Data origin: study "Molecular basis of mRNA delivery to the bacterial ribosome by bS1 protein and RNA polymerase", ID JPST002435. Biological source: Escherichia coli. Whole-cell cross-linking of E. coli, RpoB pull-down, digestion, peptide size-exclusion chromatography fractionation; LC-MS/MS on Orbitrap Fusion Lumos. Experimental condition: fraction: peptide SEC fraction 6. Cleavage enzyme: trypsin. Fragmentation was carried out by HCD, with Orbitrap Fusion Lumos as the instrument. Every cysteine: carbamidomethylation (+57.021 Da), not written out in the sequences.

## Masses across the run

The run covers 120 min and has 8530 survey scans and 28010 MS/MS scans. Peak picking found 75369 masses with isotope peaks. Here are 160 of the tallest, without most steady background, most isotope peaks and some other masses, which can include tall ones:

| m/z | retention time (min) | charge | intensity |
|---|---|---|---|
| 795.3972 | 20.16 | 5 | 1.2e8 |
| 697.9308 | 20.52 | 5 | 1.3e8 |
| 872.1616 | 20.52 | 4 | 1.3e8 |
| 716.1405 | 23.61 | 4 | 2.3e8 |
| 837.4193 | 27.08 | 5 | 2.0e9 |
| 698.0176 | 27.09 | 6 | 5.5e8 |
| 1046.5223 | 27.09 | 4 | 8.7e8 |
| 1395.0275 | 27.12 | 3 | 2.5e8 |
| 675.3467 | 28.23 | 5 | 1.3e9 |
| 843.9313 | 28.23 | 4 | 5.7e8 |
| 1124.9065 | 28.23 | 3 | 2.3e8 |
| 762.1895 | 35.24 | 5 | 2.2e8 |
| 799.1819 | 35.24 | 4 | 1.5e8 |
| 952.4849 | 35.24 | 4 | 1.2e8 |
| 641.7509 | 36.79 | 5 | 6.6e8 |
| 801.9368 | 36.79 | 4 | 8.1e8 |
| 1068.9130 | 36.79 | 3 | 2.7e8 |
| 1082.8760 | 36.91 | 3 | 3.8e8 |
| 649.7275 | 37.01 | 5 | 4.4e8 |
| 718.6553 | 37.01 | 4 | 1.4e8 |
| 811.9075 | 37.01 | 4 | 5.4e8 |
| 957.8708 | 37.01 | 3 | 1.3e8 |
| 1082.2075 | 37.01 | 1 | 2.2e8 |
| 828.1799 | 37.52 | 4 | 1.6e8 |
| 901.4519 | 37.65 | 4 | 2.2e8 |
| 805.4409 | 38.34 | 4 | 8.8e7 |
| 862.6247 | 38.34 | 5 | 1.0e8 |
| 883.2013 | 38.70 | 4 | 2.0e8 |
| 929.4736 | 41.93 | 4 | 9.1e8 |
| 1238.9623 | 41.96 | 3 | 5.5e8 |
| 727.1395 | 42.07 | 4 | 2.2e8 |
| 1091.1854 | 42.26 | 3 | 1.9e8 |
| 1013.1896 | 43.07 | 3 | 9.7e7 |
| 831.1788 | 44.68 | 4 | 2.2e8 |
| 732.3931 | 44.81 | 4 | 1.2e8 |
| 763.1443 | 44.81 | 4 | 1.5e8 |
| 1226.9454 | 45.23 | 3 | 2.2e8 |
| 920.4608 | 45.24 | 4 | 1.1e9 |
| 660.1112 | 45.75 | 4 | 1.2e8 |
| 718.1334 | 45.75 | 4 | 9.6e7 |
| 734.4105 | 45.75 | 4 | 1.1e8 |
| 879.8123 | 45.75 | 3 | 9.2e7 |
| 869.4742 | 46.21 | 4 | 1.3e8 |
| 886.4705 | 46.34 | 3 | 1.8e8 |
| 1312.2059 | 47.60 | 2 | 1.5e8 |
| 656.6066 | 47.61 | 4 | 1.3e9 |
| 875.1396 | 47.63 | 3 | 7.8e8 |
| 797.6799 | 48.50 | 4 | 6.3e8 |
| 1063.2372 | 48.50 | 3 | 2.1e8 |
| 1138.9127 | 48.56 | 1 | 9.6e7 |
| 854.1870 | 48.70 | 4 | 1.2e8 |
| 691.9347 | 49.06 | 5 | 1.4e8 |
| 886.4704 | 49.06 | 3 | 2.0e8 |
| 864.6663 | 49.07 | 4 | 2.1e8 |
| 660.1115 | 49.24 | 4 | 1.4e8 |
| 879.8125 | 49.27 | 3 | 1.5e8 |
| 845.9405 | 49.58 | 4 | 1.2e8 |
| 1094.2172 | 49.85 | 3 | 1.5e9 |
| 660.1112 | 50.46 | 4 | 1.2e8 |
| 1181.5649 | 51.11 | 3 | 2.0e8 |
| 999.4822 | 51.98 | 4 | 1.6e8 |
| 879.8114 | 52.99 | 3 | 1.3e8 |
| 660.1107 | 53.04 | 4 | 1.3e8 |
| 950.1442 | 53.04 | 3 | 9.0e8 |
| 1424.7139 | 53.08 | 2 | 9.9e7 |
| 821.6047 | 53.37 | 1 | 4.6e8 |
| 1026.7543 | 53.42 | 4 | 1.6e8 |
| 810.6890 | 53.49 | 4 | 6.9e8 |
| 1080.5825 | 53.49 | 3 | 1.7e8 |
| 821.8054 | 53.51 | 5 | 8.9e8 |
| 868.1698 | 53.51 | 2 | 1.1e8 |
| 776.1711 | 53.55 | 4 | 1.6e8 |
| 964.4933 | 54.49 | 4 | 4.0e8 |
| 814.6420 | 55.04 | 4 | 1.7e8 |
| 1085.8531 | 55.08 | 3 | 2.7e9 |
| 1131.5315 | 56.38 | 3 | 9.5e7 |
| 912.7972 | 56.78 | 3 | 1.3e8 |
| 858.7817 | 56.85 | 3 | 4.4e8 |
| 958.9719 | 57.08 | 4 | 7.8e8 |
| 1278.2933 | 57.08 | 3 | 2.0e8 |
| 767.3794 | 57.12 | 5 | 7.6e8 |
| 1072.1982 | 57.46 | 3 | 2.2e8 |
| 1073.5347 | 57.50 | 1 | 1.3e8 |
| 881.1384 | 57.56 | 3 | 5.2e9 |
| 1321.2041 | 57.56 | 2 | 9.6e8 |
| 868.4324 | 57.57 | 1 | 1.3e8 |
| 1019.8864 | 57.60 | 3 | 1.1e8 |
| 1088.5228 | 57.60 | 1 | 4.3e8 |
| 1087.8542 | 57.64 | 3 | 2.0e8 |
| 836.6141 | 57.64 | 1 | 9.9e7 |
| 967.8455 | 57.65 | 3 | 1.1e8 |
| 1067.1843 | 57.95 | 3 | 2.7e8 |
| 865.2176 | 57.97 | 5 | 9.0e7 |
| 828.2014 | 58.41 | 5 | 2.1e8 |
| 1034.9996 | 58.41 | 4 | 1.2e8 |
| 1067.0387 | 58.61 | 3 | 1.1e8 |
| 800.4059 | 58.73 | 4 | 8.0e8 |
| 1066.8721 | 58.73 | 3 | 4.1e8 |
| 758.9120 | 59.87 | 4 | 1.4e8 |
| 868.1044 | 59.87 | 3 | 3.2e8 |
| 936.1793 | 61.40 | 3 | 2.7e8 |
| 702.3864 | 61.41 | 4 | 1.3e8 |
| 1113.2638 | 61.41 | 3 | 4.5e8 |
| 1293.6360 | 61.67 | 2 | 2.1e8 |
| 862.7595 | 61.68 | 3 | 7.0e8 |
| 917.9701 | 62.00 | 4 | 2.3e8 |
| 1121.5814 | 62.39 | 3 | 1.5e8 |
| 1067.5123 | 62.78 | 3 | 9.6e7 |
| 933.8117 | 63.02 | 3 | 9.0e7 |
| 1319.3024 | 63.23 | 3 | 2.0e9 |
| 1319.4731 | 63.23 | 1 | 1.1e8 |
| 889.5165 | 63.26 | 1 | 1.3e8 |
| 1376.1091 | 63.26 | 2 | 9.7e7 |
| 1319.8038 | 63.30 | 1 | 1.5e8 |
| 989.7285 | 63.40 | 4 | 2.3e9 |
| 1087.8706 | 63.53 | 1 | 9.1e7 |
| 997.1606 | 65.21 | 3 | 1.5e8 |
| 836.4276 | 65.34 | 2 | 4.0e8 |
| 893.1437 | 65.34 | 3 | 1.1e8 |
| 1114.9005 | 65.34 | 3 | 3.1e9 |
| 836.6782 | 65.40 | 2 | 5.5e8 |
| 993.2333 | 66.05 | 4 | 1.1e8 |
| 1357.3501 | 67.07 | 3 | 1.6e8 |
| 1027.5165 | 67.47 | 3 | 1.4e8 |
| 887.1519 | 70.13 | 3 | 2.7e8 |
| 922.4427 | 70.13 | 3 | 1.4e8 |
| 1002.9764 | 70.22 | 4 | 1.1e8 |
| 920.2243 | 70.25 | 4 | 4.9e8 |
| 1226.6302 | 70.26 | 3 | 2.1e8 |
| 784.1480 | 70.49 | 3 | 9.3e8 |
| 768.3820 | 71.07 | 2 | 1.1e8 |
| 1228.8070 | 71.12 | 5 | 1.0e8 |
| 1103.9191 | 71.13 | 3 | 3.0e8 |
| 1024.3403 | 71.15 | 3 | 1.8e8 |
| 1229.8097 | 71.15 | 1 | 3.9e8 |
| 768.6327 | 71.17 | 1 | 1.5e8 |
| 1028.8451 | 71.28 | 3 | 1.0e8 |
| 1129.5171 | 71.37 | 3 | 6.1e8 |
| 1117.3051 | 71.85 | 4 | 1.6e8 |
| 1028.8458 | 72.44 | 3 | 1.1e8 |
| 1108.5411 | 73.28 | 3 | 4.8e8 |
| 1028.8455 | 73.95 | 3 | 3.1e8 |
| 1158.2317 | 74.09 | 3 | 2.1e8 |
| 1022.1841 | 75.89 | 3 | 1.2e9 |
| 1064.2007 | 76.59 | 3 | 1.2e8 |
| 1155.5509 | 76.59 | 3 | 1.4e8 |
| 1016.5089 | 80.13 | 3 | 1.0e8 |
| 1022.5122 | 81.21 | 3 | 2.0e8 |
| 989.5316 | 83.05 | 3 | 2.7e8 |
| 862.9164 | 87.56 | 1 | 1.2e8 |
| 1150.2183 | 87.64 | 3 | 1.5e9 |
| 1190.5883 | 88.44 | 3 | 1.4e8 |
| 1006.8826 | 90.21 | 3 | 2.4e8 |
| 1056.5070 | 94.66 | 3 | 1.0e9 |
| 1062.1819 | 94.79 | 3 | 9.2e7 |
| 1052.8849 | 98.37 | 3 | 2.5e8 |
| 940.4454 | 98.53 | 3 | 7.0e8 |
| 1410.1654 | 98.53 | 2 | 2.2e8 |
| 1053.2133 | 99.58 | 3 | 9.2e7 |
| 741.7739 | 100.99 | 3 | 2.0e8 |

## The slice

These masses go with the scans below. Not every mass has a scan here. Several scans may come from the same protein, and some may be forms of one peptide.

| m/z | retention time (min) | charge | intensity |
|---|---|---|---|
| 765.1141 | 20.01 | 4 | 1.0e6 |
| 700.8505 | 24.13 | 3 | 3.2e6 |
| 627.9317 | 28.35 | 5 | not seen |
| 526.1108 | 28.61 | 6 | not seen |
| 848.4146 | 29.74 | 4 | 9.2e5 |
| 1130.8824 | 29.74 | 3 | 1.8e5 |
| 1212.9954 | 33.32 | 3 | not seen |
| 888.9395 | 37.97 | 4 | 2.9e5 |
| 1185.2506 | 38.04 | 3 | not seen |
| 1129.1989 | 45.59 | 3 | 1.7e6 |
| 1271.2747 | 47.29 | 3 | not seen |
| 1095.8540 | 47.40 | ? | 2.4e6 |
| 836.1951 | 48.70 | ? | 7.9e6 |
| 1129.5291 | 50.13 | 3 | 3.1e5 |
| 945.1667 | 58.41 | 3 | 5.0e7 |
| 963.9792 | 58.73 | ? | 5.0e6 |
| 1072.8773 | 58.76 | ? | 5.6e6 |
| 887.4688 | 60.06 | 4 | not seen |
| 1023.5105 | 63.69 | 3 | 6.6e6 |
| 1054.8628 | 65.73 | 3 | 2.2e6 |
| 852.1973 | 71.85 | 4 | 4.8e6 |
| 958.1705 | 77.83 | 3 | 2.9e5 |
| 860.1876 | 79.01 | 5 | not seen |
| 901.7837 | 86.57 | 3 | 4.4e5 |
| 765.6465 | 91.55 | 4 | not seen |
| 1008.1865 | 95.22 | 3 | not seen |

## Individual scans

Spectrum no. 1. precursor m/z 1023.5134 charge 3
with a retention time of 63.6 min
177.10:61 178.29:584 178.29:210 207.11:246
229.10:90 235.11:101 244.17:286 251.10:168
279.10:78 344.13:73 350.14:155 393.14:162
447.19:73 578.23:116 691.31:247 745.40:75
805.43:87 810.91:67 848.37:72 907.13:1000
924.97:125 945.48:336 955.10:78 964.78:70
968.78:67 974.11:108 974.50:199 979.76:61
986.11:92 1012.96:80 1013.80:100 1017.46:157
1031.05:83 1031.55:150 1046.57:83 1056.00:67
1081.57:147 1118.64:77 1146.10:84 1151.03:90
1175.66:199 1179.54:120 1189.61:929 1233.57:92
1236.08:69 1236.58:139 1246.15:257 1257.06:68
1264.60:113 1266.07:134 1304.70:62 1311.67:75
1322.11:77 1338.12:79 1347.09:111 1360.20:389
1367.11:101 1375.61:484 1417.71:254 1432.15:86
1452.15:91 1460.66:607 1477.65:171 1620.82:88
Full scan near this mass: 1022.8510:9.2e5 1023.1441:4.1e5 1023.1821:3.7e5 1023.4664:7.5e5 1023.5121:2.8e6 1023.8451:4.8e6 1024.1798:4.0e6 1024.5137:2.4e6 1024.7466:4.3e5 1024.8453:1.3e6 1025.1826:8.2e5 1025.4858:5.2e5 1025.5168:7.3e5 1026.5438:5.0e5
Peak identities: 244.17: y(2) +PK; 1118.64: y(10); 1175.66: y(11) +G; 1304.70: y(12) +E; 745.40: y(14)^2 +NA; 1620.82: y(15) +M; 810.91: y(15)^2; 924.97: y(17)^2 +EV; 974.50: y(18)^2 +V; 1031.05: y(19)^2 +L; 1081.57: y(20)^2 +T; 1146.10: y(21)^2 +E; 1189.61: y(22)^2 +S; 1246.15: y(23)^2 +I; 1311.67: y(24)^2 +M; 1360.20: y(25)^2 +P; 907.13: y(25)^3; 1417.71: y(26)^2 +D; 945.48: y(26)^3; 235.11: b(2) +SF; 350.14: b(3) +D; 447.19: b(4) +P; 578.23: b(5) +M; 691.31: b(6) +I; 207.11: a(2); 344.13: int(DPM); 1031.55: y(19)^2 isotope
Sequences that fit:
  SFDPMISETLVEVMNAEGPQLHTNAIPK, probability 99%

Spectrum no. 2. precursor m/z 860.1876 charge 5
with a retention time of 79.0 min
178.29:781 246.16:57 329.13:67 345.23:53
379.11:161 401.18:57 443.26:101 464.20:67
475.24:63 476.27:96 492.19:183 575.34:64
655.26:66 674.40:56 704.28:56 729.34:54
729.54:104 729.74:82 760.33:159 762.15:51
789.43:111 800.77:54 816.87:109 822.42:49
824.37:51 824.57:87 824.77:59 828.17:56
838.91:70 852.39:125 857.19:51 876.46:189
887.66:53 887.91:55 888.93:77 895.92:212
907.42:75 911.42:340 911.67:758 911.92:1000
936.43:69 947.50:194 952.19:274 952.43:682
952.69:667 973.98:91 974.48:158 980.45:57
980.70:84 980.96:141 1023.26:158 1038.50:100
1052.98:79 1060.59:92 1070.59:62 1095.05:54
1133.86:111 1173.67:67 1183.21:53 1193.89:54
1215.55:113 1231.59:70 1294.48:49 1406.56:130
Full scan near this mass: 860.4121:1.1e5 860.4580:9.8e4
Peak identities: 888.93: y(14)^2; 973.98: y(16)^2 +GI; 1038.50: y(17)^2 +E; 1095.05: y(18)^2 +L; 1231.59: y(21)^2 +SDA; 379.11: b(2) +W[+31.9898]C; 492.19: b(3) +I; 655.26: b(4) +Y; 464.20: a(3); 974.48: y(16)^2 isotope
Sequences that fit:
  W[+31.9898]CIYPM[+15.9949]YDFTHCISDALEGITHSLCTLEFQDNRR, probability 35%
  none of these, probability 65%

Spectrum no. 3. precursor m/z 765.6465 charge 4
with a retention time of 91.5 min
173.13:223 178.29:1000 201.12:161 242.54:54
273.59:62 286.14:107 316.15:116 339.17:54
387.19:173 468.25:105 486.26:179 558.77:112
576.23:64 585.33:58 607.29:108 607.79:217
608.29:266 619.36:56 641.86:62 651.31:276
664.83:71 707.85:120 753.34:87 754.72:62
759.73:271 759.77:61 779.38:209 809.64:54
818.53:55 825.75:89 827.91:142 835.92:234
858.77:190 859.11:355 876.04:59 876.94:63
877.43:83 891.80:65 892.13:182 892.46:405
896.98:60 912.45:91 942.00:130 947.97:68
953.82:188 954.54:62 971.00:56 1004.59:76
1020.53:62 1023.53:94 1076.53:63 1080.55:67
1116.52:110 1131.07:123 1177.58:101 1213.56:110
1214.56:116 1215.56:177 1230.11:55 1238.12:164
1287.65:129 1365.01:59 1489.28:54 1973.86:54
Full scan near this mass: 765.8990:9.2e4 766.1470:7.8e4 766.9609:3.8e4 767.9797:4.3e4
Peak identities: 1116.52: y(9); 558.77: y(9)^2; 651.31: y(11)^2 +GQ; 707.85: y(12)^2 +L; 779.38: y(13)^2 +E[+14.0157]; 835.92: y(14)^2 +L; 892.46: y(15)^2 +L; 942.00: y(16)^2 +V; 1023.53: y(17)^2 +Y; 1080.55: y(18)^2 +N; 1131.07: y(19)^2 +T; 1238.12: y(21)^2 +DV; 825.75: y(21)^3; 1287.65: y(22)^2 +V; 858.77: y(22)^3; 891.80: y(23)^3 +V; 953.82: y(25)^3 +DA; 201.12: b(2) +SI; 316.15: b(3) +D; 387.19: b(4) +A; 486.26: b(5) +V; 585.33: b(6) +V; 1177.58: b(11); 468.25: b(5)-18; 173.13: a(2); 286.14: int(DAV); 859.11: y(22)^3 isotope; 892.13: y(23)^3 isotope
Sequences that fit:
  SIDAVVDVTNYVLLE[+14.0157]LGQPMHAFDKDR, probability 90%

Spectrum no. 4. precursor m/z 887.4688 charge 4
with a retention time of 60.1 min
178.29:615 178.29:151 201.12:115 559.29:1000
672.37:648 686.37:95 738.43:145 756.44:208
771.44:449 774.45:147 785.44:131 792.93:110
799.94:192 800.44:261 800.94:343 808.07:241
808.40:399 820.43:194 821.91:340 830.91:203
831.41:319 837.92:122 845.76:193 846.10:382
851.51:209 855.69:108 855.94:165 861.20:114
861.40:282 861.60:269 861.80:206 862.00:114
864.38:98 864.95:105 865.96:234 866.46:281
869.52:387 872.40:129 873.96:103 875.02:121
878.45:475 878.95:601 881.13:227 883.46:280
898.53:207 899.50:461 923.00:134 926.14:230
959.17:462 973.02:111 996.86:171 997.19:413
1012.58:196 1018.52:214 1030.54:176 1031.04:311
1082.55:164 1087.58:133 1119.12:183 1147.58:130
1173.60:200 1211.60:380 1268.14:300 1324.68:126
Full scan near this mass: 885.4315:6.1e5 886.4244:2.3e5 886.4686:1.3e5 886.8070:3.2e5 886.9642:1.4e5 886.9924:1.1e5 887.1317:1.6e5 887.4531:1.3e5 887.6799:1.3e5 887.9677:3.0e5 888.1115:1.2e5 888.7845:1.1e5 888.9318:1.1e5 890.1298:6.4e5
Peak identities: 559.29: y(5); 672.37: y(6) +L; 771.44: y(7) +V; 899.50: y(8) +Q; 1012.58: y(9) +L; 1018.52: b(18)^2; 1082.55: b(19)^2 +Q; 1211.60: b(21)^2 +EE; 808.07: b(21)^3; 1268.14: b(22)^2 +L; 845.76: b(22)^3; 1324.68: b(23)^2 +L; 883.46: b(23)^3; 926.14: b(24)^3 +Q; 959.17: b(25)^3 +V; 996.86: b(26)^3 +L; 808.40: b(21)^3 isotope; 846.10: b(22)^3 isotope; 997.19: b(26)^3 isotope
Sequences that fit:
  MKEPPDTVVLGCTHFPLLQEELLQVLPEGTR, probability 90%

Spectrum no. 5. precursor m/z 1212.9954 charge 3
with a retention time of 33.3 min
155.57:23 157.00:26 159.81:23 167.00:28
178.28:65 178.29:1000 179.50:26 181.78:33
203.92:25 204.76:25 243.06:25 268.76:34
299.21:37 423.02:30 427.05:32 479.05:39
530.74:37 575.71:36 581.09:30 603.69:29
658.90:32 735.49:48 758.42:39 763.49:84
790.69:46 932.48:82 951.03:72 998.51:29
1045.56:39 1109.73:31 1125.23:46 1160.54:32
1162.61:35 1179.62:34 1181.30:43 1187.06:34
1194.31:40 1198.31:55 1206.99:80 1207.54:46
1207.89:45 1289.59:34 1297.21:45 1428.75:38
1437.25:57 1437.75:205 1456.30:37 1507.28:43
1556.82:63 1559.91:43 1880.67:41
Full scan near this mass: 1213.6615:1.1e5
Peak identities: no assignments
Sequences that fit: none found

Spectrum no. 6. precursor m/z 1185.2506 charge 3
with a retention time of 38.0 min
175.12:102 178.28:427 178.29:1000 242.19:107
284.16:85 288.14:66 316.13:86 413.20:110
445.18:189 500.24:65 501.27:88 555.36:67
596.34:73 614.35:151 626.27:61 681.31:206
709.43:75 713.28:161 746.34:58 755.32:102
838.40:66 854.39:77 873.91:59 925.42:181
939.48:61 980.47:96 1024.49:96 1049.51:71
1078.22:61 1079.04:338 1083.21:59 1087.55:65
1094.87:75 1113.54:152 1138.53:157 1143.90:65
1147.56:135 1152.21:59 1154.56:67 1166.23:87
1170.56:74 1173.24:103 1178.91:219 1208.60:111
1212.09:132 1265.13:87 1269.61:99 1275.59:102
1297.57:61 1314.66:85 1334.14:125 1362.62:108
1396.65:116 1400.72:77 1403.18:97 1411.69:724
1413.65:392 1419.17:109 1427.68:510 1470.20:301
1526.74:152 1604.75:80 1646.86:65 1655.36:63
Peak identities: 175.12: y(1) +R; 626.27: y(4) +YQC; 755.32: y(5) +E; 854.39: y(6) +V; 925.42: y(7) +A; 1024.49: y(8) +V; 1138.53: y(9) +N; 1275.59: y(10) +H; 1362.62: y(11) +S; 746.34: y(12)^2 +E; 1604.75: y(13) +L; 838.40: y(14)^2 +A; 873.91: y(15)^2 +A; 1079.04: y(19)^2; 1212.09: y(21)^2 +EH; 1269.61: y(22)^2 +D; 1413.65: y(24)^2 +CQ; 1470.20: y(25)^2 +L; 1526.74: y(26)^2 +L; 1113.54: y(29)^3 +GTQ; 501.27: b(5); 614.35: b(6) +L; 1396.65: b(12); 939.48: b(17)^2; 1265.13: b(23)^2; 1314.66: b(24)^2 +V; 596.34: b(6)-18; 709.43: b(7)-18; 1087.55: b(20)-17^2; 1178.91: prec-18^3
Sequences that fit:
  ITGTQLLCQDEHPSLLAALESHNVAVEYQCR picked at isotope +1, probability 99%

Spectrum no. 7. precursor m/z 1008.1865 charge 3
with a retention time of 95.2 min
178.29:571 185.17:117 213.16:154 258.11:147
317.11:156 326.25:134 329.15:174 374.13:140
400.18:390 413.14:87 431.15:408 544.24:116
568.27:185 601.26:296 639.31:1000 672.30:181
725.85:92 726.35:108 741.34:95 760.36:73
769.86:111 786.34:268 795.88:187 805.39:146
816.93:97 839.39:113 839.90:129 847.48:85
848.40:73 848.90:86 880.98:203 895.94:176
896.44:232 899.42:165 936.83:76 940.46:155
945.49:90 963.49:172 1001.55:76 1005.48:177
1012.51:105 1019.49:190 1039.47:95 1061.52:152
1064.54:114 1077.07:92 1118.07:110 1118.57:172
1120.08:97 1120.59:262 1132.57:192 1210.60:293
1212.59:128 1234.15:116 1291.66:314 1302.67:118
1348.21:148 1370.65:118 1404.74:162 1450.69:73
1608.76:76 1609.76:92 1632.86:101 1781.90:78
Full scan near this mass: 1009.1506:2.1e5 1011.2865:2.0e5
Peak identities: no assignments
Sequences that fit: no confident match

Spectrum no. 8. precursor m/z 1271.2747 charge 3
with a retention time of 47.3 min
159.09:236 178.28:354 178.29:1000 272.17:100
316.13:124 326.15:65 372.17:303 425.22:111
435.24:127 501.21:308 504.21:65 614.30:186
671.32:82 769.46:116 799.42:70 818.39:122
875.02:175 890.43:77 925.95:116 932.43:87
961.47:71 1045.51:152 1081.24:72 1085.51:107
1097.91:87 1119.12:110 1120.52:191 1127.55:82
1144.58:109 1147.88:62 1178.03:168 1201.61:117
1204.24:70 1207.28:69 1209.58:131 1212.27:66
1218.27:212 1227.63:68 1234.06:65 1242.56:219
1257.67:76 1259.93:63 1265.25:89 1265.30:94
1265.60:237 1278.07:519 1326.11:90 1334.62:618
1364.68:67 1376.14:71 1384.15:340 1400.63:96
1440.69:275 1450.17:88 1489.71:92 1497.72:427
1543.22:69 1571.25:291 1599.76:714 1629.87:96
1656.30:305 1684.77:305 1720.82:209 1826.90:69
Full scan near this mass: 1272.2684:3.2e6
Peak identities: 272.17: y(2) +PR; 435.24: y(3) +Y; 799.42: y(6) +NHI; 1227.63: y(10); 1364.68: y(11) +H; 890.43: y(15)^2; 925.95: y(16)^2 +A; 961.47: y(17)^2 +A; 1120.52: y(20)^2 +ACS; 1178.03: y(21)^2 +D; 1242.56: y(22)^2 +E; 1278.07: y(23)^2 +A; 1334.62: y(24)^2 +I; 1384.15: y(25)^2 +V; 1440.69: y(26)^2 +L; 1497.72: y(27)^2 +N; 1571.25: y(28)^2 +F; 1599.76: y(29)^2 +G; 1656.30: y(30)^2 +L; 1720.82: y(31)^2 +E; 1209.58: y(32)^3 +W; 372.17: b(3) +NAW; 501.21: b(4) +E; 614.30: b(5) +L; 671.32: b(6) +G; 818.39: b(7) +F; 932.43: b(8) +N; 1045.51: b(9) +L; 1144.58: b(10) +V; 1257.67: b(11) +I; 1326.11: y(24)-17^2; 1127.55: b(10)-17; 1265.60: prec-17^3; 316.13: int(WE); 159.09: imm(W)
Sequences that fit:
  NAWELGFNLVIAEDACSAASAEQHNNSINHIYPR, probability 99%

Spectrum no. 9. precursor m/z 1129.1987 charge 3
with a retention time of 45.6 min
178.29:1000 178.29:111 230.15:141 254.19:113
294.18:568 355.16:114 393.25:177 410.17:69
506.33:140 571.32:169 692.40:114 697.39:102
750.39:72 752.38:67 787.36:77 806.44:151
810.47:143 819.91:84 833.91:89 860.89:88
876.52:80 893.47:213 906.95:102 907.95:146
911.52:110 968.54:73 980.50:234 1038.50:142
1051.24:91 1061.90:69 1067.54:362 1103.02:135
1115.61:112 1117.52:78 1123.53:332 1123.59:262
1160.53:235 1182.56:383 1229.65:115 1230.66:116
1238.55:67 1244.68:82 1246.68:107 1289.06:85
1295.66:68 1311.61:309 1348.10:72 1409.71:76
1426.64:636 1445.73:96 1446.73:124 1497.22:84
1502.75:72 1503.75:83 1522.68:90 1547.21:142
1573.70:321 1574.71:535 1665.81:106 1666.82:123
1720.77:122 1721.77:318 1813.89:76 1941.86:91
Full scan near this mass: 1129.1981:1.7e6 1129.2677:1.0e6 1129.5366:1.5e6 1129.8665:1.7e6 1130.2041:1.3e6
Peak identities: 294.18: y(2) +FK; 393.25: y(3) +V; 506.33: y(4) +L; 692.40: y(6) +GE; 806.44: y(7) +N; 893.47: y(8) +S; 980.50: y(9) +S; 1067.54: y(10) +S; 1182.56: y(11) +D; 1311.61: y(12) +E; 1426.64: y(13) +D; 1573.70: y(14) +F; 787.36: y(14)^2; 1720.77: y(15) +F; 860.89: y(15)^2; 697.39: b(6); 810.47: b(7) +L; 911.52: b(8) +T; 968.54: b(9) +G; 1115.61: b(10) +F; 1229.65: b(11) +N; 1445.73: b(13) +SE; 1502.75: b(14) +G; 1665.81: b(15) +Y; 906.95: b(16)^2 +F; 1238.55: b(22)-17^2; 1123.53: prec-17^3; 230.15: int(TK); 355.16: int(PEQ); 410.17: int(FFD); 1230.66: b(11) isotope; 1446.73: b(13) isotope; 1503.75: b(14) isotope; 1574.71: y(14) isotope; 1666.82: b(15) isotope
Sequences that fit:
  LTKPEQLTGFNSEGYFFDEDSSSNGELVFK, probability 99%

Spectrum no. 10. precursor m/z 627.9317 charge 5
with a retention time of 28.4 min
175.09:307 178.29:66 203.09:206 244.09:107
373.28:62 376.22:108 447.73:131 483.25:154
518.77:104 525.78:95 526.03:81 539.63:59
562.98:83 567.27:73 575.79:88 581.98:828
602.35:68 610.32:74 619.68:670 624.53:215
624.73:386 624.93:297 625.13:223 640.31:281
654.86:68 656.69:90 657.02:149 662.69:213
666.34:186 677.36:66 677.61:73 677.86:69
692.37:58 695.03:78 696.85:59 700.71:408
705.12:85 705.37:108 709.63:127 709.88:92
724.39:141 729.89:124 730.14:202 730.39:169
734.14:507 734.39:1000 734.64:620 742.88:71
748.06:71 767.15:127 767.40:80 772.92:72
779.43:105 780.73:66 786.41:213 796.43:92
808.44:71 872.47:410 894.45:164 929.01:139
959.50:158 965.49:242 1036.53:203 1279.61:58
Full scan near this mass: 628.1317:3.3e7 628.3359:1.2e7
Peak identities: 373.28: y(3) +LLK; 602.35: y(6) +GGD; 796.43: y(8) +GH; 959.50: y(9) +Y; 654.86: y(12)^2 +HLV; 772.92: y(14)^2 +HV; 808.44: y(15)^2 +A; 562.98: y(16)^3 +A; 872.47: y(17)^2 +G; 581.98: y(17)^3; 929.01: y(18)^2 +L; 619.68: y(18)^3; 662.69: y(19)^3 +E; 700.71: y(20)^3 +N; 724.39: y(21)^3 +A; 748.06: y(22)^3 +A; 786.41: y(23)^3 +D; 203.09: b(2) +AM; 567.27: b(5) +VQH; 666.34: b(6) +V; 779.43: b(7) +I; 894.45: b(8) +D; 447.73: b(8)^2; 965.49: b(9) +A; 483.25: b(9)^2; 1036.53: b(10) +A; 518.77: b(10)^2; 575.79: b(11)^2 +N; 1279.61: b(12) +E; 640.31: b(12)^2; 696.85: b(13)^2 +L; 780.73: b(22)^3; 175.09: a(2); 624.53: prec-17^5; 244.09: int(NE); 624.73: prec-17^5 isotope; 624.93: prec-17^5 2nd isotope; 625.13: prec-17^5 3rd isotope
Sequences that fit:
  AMVQHVIDAANELGAAHVHLVYGHGGDLLK, probability 99%

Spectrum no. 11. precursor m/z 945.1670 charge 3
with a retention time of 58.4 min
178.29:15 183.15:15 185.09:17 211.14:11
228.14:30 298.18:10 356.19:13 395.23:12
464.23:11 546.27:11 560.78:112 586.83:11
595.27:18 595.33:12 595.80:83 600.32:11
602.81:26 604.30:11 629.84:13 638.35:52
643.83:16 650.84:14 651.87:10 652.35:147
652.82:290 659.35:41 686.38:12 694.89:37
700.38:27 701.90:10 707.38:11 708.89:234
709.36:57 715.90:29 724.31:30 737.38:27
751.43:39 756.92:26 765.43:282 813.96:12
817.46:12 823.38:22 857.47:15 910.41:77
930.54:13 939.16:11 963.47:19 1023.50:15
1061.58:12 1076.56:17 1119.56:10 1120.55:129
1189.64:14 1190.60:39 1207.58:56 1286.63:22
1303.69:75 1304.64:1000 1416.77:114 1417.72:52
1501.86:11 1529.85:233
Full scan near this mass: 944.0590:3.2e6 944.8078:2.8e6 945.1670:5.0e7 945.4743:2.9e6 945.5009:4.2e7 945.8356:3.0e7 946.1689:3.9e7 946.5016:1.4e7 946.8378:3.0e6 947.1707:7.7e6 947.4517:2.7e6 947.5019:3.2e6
Peak identities: 464.23: y(4); 595.27: y(5) +M; 724.31: y(6) +E; 823.38: y(7) +V; 910.41: y(8) +S; 1023.50: y(9) +I; 1120.55: y(10) +P; 560.78: y(10)^2; 1207.58: y(11) +S; 604.30: y(11)^2; 1304.64: y(12) +P; 652.82: y(12)^2; 1417.72: y(13) +L; 709.36: y(13)^2; 228.14: b(2) +VQ; 356.19: b(3) +Q; 600.32: b(5) +MI; 737.38: b(6) +H; 1119.56: b(10); 1190.60: b(11) +A; 595.80: b(11)^2; 1303.69: b(12) +L; 652.35: b(12)^2; 1416.77: b(13) +L; 708.89: b(13)^2; 1529.85: b(14) +L; 765.43: b(14)^2; 813.96: b(15)^2 +P; 857.47: b(16)^2 +S; 1286.63: y(12)-18; 643.83: b(12)-17^2; 700.38: b(13)-17^2; 756.92: b(14)-17^2; 1501.86: a(14); 939.16: prec-18^3; 183.15: int(LP-28); 185.09: int(PS); 211.14: int(LP); 298.18: int(LPS); 395.23: int(LPSP)
Sequences that fit:
  VQQMIHPGVEALLLPSPISVEMSAMR, probability 99%

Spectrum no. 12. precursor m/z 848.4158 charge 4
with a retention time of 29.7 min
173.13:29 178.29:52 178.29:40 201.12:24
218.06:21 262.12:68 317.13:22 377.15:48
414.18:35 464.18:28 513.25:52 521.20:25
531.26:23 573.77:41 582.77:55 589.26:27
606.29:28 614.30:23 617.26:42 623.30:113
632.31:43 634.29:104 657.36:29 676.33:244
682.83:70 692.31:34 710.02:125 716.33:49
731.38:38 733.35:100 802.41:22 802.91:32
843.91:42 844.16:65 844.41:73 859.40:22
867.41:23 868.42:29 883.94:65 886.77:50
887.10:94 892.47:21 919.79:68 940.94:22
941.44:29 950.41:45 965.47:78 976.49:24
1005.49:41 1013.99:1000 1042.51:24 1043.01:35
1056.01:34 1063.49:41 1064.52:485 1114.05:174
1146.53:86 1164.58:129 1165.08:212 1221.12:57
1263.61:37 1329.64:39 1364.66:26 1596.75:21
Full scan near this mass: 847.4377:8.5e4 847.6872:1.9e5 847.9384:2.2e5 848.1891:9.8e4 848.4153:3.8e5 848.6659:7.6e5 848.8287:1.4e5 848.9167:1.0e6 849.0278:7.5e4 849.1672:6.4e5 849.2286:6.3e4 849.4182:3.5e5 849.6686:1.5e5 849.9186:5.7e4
Peak identities: 892.47: y(7); 802.41: y(13)^2; 883.94: y(14)^2 +Y; 965.47: y(15)^2 +Y; 1013.99: y(16)^2 +P; 676.33: y(16)^3; 1064.52: y(17)^2 +T; 710.02: y(17)^3; 1114.05: y(18)^2 +V; 1164.58: y(19)^2 +T; 1221.12: y(20)^2 +L; 1329.64: y(22)^2 +GC; 886.77: y(22)^3; 919.79: y(23)^3 +V; 976.49: y(25)^3 +GI; 1005.49: y(26)^3 +S; 262.12: b(2) +FN; 377.15: b(3) +D; 464.18: b(4) +S; 521.20: b(5) +G; 634.29: b(6) +I; 733.35: b(7) +V; 950.41: b(9) +GC; 1063.49: b(10) +L; 1263.61: b(12) +TV; 1364.66: b(13) +T; 1056.01: y(17)-17^2; 617.26: b(6)-17; 716.33: b(7)-17; 1146.53: b(11)-18; 606.29: a(6); 843.91: prec-18^4; 844.16: prec-17^4; 173.13: int(TV-28); 201.12: int(TV); 218.06: int(GC); 317.13: int(VGC); 802.91: y(13)^2 isotope; 844.41: prec-17^4 isotope; 887.10: y(22)^3 isotope; 1165.08: y(19)^2 isotope
Sequences that fit:
  FNDSGIVGCLTVTPYYNRPSQEGLYQHFK, probability 99%

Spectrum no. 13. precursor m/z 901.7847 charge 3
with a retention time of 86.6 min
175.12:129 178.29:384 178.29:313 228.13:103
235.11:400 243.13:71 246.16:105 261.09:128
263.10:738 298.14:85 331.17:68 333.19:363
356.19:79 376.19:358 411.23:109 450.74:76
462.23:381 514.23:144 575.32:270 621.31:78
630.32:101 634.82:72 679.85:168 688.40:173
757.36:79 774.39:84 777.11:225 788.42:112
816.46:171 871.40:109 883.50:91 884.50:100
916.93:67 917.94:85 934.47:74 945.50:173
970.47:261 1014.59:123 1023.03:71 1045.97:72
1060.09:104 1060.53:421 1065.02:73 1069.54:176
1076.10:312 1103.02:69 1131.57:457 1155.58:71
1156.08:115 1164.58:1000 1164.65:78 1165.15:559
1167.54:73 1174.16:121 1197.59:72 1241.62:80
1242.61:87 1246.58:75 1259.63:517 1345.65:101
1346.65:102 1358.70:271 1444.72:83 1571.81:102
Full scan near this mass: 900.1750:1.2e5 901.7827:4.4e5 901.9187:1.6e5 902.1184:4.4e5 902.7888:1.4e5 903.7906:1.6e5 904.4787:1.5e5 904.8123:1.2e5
Peak identities: 175.12: y(1) +R; 246.16: y(2) +A; 333.19: y(3) +S; 462.23: y(4) +E; 575.32: y(5) +L; 688.40: y(6) +L; 816.46: y(7) +Q; 945.50: y(8) +E; 1060.53: y(9) +D; 1131.57: y(10) +A; 1259.63: y(11) +Q; 630.32: y(11)^2; 1358.70: y(12) +V; 679.85: y(12)^2; 1571.81: y(15) +GGV; 1164.58: y(23)^2; 263.10: b(2) +DF; 376.19: b(3) +L; 774.39: b(7); 1246.58: b(13); 1345.65: b(14) +V; 1444.72: b(15) +V; 1241.62: y(11)-18; 1242.61: y(11)-17; 621.31: y(11)-18^2; 1155.58: y(23)-18^2; 1156.08: y(23)-17^2; 871.40: b(8)-18; 235.11: a(2); 228.13: int(VQ); 243.13: int(LE); 514.23: int(PGMLD); 1346.65: b(14) isotope
Sequences that fit:
  DFLPGMLDATAGGVVQADEQLLESAR, probability 99%

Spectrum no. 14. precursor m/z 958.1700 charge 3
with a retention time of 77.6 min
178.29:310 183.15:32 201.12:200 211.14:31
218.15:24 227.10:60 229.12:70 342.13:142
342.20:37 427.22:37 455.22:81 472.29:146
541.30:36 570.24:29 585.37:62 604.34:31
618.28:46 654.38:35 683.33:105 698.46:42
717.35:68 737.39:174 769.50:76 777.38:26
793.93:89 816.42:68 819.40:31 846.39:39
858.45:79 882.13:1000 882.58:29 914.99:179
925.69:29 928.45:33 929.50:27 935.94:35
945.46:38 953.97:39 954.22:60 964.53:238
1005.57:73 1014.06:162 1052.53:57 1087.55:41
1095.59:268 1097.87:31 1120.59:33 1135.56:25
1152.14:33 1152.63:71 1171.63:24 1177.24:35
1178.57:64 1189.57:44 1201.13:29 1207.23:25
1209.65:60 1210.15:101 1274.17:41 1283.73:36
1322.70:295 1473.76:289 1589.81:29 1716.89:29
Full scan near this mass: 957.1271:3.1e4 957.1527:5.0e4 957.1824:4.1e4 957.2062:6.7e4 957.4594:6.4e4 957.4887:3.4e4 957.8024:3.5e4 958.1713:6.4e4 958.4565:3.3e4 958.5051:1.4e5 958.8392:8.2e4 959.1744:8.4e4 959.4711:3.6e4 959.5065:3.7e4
Peak identities: 1005.57: y(8); 1120.59: y(9) +D; 1473.76: y(13); 737.39: y(13)^2; 793.93: y(14)^2 +I; 858.45: y(15)^2 +E; 914.99: y(16)^2 +I; 964.53: y(17)^2 +V; 1014.06: y(18)^2 +V; 1095.59: y(19)^2 +Y; 1152.14: y(20)^2 +I; 1209.65: y(21)^2 +D; 1274.17: y(22)^2 +E; 1322.70: y(23)^2 +P; 882.13: y(23)^3; 229.12: b(2) +DL; 455.22: b(4) +PE; 570.24: b(5) +D; 683.33: b(6) +I; 846.39: b(7) +Y; 945.46: b(8) +V; 1201.13: y(21)-17^2; 201.12: a(2); 427.22: a(4); 183.15: int(LP-28); 211.14: int(LP); 227.10: int(PE); 342.13: int(PED); 342.20: int(VIE); 618.28: int(PEDIY); 717.35: int(PEDIYV); 1152.63: y(20)^2 isotope; 1210.15: y(21)^2 isotope
Sequences that fit:
  DLPEDIYVVIEIPANADPIKYEIDK, probability 99%

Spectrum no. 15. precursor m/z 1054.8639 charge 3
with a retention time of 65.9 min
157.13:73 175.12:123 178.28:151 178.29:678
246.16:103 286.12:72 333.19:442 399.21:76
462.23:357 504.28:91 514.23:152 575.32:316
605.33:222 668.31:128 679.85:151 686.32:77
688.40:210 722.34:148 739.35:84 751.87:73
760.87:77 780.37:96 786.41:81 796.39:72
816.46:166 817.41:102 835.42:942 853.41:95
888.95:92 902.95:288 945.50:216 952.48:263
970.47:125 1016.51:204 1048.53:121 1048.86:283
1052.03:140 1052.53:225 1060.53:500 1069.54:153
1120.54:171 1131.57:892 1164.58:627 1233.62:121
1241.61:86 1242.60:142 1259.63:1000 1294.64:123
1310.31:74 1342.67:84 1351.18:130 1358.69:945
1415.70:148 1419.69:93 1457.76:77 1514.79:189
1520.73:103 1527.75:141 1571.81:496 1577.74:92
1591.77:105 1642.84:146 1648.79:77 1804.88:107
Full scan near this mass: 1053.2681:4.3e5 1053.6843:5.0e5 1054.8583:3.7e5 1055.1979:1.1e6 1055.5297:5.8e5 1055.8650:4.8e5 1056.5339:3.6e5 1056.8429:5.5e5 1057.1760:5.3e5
Compared with scan 13, this peptide measures about 459.24 Da heavier. Shared peaks include scan 13's y(8), y(9), y(10), y(11), y(12), y(12)^2, y(15) and y(23)^2. Moved by the same mass: that scan's b(2) to 722.34 (b(6) here), b(3) to 835.42 (b(7) here), b(7) to 1233.62 (b(11) here), b(14) to 1804.88 (b(18) here).
Peak identities: 175.12: y(1) +R; 246.16: y(2) +A; 333.19: y(3) +S; 462.23: y(4) +E; 575.32: y(5) +L; 688.40: y(6) +L; 816.46: y(7) +Q; 945.50: y(8) +E; 1060.53: y(9) +D; 1131.57: y(10) +A; 1259.63: y(11) +Q; 1358.69: y(12) +V; 679.85: y(12)^2; 1457.76: y(13) +V; 1514.79: y(14) +G; 1571.81: y(15) +G; 786.41: y(15)^2; 1642.84: y(16) +A; 1164.58: y(23)^2; 722.34: b(6); 835.42: b(7) +L; 1120.54: b(10) +PGM; 1233.62: b(11) +L; 1419.69: b(13) +DA; 1520.73: b(14) +T; 760.87: b(14)^2; 1591.77: b(15) +A; 796.39: b(15)^2; 1648.79: b(16) +G; 853.41: b(17)^2 +G; 1804.88: b(18) +V; 902.95: b(18)^2; 952.48: b(19)^2 +V; 1016.51: b(20)^2 +Q; 1052.03: b(21)^2 +A; 1294.64: b(25)^2; 1351.18: b(26)^2 +L; 1415.70: b(27)^2 +E; 1241.61: y(11)-18; 1242.60: y(11)-17; 817.41: b(7)-18; 751.87: b(14)-18^2; 1342.67: b(26)-17^2; 1048.86: prec-18^3; 286.12: int(PGM); 399.21: int(LPGM); 504.28: int(KDFL); 514.23: int(PGMLD); 1052.53: b(21)^2 isotope
Sequences that fit:
  TETKDFLPGMLDATAGGVVQADEQLLESAR, probability 99%

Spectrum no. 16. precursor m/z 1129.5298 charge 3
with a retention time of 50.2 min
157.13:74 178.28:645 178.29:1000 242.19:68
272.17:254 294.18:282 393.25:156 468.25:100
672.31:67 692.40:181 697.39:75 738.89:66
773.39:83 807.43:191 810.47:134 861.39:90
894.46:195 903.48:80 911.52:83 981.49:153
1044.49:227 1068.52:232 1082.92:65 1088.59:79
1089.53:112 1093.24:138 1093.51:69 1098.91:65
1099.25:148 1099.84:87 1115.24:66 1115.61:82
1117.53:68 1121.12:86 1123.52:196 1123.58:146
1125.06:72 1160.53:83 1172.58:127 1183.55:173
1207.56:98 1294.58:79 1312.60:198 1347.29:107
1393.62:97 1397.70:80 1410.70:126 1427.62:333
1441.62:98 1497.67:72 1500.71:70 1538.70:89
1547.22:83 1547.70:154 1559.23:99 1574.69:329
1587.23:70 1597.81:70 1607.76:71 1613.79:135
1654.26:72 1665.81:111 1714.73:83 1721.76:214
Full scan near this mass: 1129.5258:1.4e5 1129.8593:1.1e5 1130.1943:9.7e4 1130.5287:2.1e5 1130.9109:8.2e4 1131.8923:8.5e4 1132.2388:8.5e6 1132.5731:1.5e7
Compared with scan 9, this peptide measures about 0.99 Da heavier. Shared peaks include scan 9's b(6), b(7), b(8), b(10), b(15), y(2), y(3) and y(6). Shifted by that mass: scan 9's y(7) to 807.43, y(8) to 894.46, y(9) to 981.49, y(10) to 1068.52, y(11) to 1183.55.
Peak identities: 294.18: y(2) +FK; 393.25: y(3) +V; 692.40: y(6) +GEL; 807.43: y(7) +N[+0.9840]; 894.46: y(8) +S; 981.49: y(9) +S; 1068.52: y(10) +S; 1183.55: y(11) +D; 1312.60: y(12) +E; 1427.62: y(13) +D; 1574.69: y(14) +F; 1721.76: y(15) +F; 861.39: y(15)^2; 697.39: b(6); 810.47: b(7) +L; 911.52: b(8) +T; 1115.61: b(10) +GF; 1665.81: b(15); 1497.67: b(27)^2; 1294.58: y(12)-18; 1093.51: b(19)-18^2; 1538.70: b(28)-17^2; 1123.52: prec-18^3; 468.25: int(PEQL)
Sequences that fit:
  LTKPEQLTGFNSEGYFFDEDSSSN[+0.9840]GELVFK, probability 98%

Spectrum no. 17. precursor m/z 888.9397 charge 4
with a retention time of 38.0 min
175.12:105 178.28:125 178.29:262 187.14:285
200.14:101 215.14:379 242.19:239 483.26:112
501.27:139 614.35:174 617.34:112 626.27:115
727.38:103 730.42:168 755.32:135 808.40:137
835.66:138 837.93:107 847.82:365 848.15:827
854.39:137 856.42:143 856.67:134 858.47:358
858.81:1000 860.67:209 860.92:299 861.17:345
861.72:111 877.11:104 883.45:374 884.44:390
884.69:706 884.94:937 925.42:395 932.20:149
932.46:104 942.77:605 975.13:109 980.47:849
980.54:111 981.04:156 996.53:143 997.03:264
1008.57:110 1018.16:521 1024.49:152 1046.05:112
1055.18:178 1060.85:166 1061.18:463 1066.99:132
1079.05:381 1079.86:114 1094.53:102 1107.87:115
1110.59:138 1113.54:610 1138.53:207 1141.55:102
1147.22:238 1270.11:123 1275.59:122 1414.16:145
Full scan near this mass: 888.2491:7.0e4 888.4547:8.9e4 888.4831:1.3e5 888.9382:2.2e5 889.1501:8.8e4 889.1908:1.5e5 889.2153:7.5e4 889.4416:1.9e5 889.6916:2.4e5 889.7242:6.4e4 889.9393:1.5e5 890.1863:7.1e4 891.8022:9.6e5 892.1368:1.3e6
Peak identities: 175.12: y(1) +R; 626.27: y(4) +YQC; 755.32: y(5) +E; 854.39: y(6) +V; 925.42: y(7) +A; 1024.49: y(8) +V; 1138.53: y(9) +N; 1275.59: y(10) +H; 1079.05: y(19)^2; 808.40: y(21)^3 +EH; 942.77: y(24)^3 +CQD; 980.47: y(25)^3 +L; 1018.16: y(26)^3 +L; 1060.85: y(27)^3 +Q; 1094.53: y(28)^3 +T; 1113.54: y(29)^3 +G; 1147.22: y(30)^3 +T; 860.67: y(30)^4; 215.14: b(2) +IT; 501.27: b(5) +GTQ; 614.35: b(6) +L; 483.26: b(5)-18; 187.14: a(2); 884.44: prec-18^4; 884.69: prec-17^4; 860.92: y(30)^4 isotope; 861.17: y(30)^4 2nd isotope; 884.94: prec-17^4 isotope; 1061.18: y(27)^3 isotope
Sequences that fit:
  ITGTQLLCQDEHPSLLAALESHNVAVEYQCR, probability 99%

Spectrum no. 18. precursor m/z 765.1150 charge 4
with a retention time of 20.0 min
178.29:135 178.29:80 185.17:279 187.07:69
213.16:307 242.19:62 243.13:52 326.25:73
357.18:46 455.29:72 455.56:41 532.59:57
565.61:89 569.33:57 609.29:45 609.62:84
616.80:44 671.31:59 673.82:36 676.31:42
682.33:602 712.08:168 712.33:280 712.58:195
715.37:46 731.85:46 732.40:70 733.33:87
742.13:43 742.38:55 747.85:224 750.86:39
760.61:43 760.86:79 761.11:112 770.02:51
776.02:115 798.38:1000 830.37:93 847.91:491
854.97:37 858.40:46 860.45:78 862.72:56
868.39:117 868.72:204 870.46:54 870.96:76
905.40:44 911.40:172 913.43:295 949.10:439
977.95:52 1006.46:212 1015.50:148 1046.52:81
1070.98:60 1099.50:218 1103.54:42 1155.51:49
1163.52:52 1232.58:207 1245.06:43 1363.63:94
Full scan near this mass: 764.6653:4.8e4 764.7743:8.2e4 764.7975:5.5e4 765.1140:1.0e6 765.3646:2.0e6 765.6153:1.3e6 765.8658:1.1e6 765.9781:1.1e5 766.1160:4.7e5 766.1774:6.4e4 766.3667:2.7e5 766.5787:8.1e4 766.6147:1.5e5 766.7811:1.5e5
Peak identities: 676.31: y(6); 1015.50: y(9) +PNK; 682.33: y(12)^2 +PNH; 747.85: y(13)^2 +M; 798.38: y(14)^2 +T; 532.59: y(14)^3; 847.91: y(15)^2 +V; 565.61: y(15)^3; 913.43: y(16)^2 +M; 609.29: y(16)^3; 977.95: y(17)^2 +E; 1006.46: y(18)^2 +G; 671.31: y(18)^3; 1070.98: y(19)^2 +E; 1099.50: y(20)^2 +G; 733.33: y(20)^3; 1163.52: y(21)^2 +Q; 776.02: y(21)^3; 1245.06: y(22)^2 +Y; 830.37: y(22)^3; 868.39: y(23)^3 +N; 911.40: y(24)^3 +E; 949.10: y(25)^3 +I; 712.08: y(25)^4; 213.16: b(2) +LV; 326.25: b(3) +I; 455.29: b(4) +E; 569.33: b(5) +N; 732.40: b(6) +Y; 860.45: b(7) +Q; 1046.52: b(9) +GE; 1103.54: b(10) +G; 1232.58: b(11) +E; 1363.63: b(12) +M; 673.82: y(12)-17^2; 715.37: b(6)-17; 185.17: a(2); 760.61: prec-18^4; 760.86: prec-17^4; 187.07: int(GE); 243.13: int(IE); 357.18: int(IEN); 609.62: y(16)^3 isotope; 712.33: y(25)^4 isotope; 712.58: y(25)^4 2nd isotope; 761.11: prec-17^4 isotope; 868.72: y(23)^3 isotope
Sequences that fit:
  LVIENYQGEGEMVTMPNHPNKPEMGSR, probability 99%

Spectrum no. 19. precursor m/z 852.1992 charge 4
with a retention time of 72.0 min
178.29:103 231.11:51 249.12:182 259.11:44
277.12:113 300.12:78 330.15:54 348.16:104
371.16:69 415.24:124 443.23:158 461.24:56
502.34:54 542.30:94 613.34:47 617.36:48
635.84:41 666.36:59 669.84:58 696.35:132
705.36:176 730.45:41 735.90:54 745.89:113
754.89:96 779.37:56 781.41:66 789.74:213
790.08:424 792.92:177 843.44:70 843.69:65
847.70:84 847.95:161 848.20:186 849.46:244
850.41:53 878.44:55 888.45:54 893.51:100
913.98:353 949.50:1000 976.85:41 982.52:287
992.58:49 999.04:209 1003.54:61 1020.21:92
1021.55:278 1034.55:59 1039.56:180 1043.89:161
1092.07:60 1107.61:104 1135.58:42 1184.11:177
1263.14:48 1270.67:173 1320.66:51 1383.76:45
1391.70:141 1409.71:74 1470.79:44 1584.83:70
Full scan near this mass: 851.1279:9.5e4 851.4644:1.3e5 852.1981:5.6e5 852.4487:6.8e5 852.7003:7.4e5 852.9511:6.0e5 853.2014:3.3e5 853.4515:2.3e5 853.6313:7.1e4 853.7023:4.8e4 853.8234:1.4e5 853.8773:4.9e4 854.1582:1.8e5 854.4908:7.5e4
Peak identities: 1470.79: y(14); 735.90: y(14)^2; 1584.83: y(15) +N; 792.92: y(15)^2; 849.46: y(16)^2 +I; 542.30: y(10)-17^2
Sequences that fit:
  ELGANVIAIGCEPNGVNINAE[+14.0157]VGATDVRALQAR, probability 20%
  ELGANVIAIGCEPNGVNINAEVGATDVR[+14.0157]ALQAR, probability 10%
  ELGANVIAIGCEPNGVNINAEVGATD[+14.0157]VRALQAR, probability 10%
  none of these, probability 60%

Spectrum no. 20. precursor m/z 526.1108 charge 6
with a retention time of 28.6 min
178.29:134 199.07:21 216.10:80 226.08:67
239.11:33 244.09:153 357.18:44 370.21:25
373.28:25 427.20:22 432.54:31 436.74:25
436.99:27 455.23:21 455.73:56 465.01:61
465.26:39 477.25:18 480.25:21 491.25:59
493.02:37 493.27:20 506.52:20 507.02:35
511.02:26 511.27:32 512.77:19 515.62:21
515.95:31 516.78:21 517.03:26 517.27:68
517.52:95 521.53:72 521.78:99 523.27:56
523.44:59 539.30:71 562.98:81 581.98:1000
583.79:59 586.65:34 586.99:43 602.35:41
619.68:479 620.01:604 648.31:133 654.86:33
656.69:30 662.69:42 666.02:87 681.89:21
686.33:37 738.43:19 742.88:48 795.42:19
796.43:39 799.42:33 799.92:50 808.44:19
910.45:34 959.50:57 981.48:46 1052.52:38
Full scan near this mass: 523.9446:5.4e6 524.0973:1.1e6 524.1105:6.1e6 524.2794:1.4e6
Compared with scan 10, this peptide measures about 16.00 Da heavier. Shared peaks include that scan's y(8), y(9), y(12)^2, y(15)^2, y(16)^3, y(17)^3, y(18)^3 and y(19)^3. Moved by the same mass, divided by the ion's charge: scan 10's b(7) to 795.42, b(8) to 910.45, b(8)^2 to 455.73, b(9) to 981.48, b(9)^2 to 491.25.
Peak identities: 373.28: y(3) +LLK; 602.35: y(6) +GGD; 370.21: y(7)^2 +H; 796.43: y(8) +G; 959.50: y(9) +Y; 480.25: y(9)^2; 654.86: y(12)^2 +HLV; 515.62: y(14)^3 +HV; 808.44: y(15)^2 +A; 539.30: y(15)^3; 562.98: y(16)^3 +A; 581.98: y(17)^3 +G; 619.68: y(18)^3 +L; 662.69: y(19)^3 +E; 795.42: b(7); 910.45: b(8) +D; 455.73: b(8)^2; 981.48: b(9) +A; 491.25: b(9)^2; 1052.52: b(10) +A; 583.79: b(11)^2 +N; 648.31: b(12)^2 +E; 523.27: prec-17^6; 216.10: int(NE-28); 226.08: int(NE-18); 244.09: int(NE); 357.18: int(NEL); 515.95: y(14)^3 isotope; 523.44: prec-17^6 isotope; 620.01: y(18)^3 isotope
Sequences that fit:
  AM[+15.9949]VQHVIDAANELGAAHVHLVYGHGGDLLK, probability 99%

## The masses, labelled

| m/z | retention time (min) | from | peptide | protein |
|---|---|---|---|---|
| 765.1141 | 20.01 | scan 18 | LVIENYQGEGEMVTMPNHPNKPEMGSR | glnS |
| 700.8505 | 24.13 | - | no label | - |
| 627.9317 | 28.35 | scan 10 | AMVQHVIDAANELGAAHVHLVYGHGGDLLK | glmU |
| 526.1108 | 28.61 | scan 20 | AM[+15.9949]VQHVIDAANELGAAHVHLVYGHGGDLLK | glmU |
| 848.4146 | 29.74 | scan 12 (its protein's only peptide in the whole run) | FNDSGIVGCLTVTPYYNRPSQEGLYQHFK | dapA (rests on one peptide) |
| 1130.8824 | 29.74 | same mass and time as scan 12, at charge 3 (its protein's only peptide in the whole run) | FNDSGIVGCLTVTPYYNRPSQEGLYQHFK | dapA (rests on one peptide) |
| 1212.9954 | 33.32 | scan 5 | no label | - |
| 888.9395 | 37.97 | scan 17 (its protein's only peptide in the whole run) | ITGTQLLCQDEHPSLLAALESHNVAVEYQCR | yfaE (rests on one peptide) |
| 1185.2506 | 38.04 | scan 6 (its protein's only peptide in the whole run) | ITGTQLLCQDEHPSLLAALESHNVAVEYQCR picked at isotope +1 | yfaE (rests on one peptide) |
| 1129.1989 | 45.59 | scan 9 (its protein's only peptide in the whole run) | LTKPEQLTGFNSEGYFFDEDSSSNGELVFK | yaaA (rests on one peptide) |
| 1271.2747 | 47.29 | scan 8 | NAWELGFNLVIAEDACSAASAEQHNNSINHIYPR | yecD |
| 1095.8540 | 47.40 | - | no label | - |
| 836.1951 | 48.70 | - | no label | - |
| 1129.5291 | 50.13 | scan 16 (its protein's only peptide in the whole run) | LTKPEQLTGFNSEGYFFDEDSSSN[+0.9840]GELVFK | yaaA (rests on one peptide) |
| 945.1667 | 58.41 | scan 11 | VQQMIHPGVEALLLPSPISVEMSAMR | pheT |
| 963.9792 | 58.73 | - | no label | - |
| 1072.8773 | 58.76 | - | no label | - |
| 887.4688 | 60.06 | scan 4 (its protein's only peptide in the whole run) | MKEPPDTVVLGCTHFPLLQEELLQVLPEGTR | murI (rests on one peptide) |
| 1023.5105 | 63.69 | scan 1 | SFDPMISETLVEVMNAEGPQLHTNAIPK | gor |
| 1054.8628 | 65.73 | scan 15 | TETKDFLPGMLDATAGGVVQADEQLLESAR | yfcD |
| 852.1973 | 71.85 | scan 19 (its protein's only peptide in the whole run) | ELGANVIAIGCEPNGVNINAE[+14.0157]VGATDVRALQAR (only a guess) | glmM, if the peptide is right (rests on one peptide) |
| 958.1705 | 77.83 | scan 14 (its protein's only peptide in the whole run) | DLPEDIYVVIEIPANADPIKYEIDK | ppa (rests on one peptide) |
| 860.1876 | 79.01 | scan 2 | W[+31.9898]CIYPM[+15.9949]YDFTHCISDALEGITHSLCTLEFQDNRR (only a guess) | glnS, if the peptide is right |
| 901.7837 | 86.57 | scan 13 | DFLPGMLDATAGGVVQADEQLLESAR | yfcD |
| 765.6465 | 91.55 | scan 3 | SIDAVVDVTNYVLLE[+14.0157]LGQPMHAFDKDR | pheT |
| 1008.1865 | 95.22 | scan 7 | no label | - |

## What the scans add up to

- Scans 3 and 11: 2 peptides of Phenylalanine--tRNA ligase beta subunit (pheT, P07395). These scans cover residues 245-271 and 520-545 of its 795 residues.
- Scans 13 and 15: 2 peptides of Uncharacterized Nudix hydrolase YfcD (yfcD, P65558). These scans cover residues 57-86 of its 180 residues.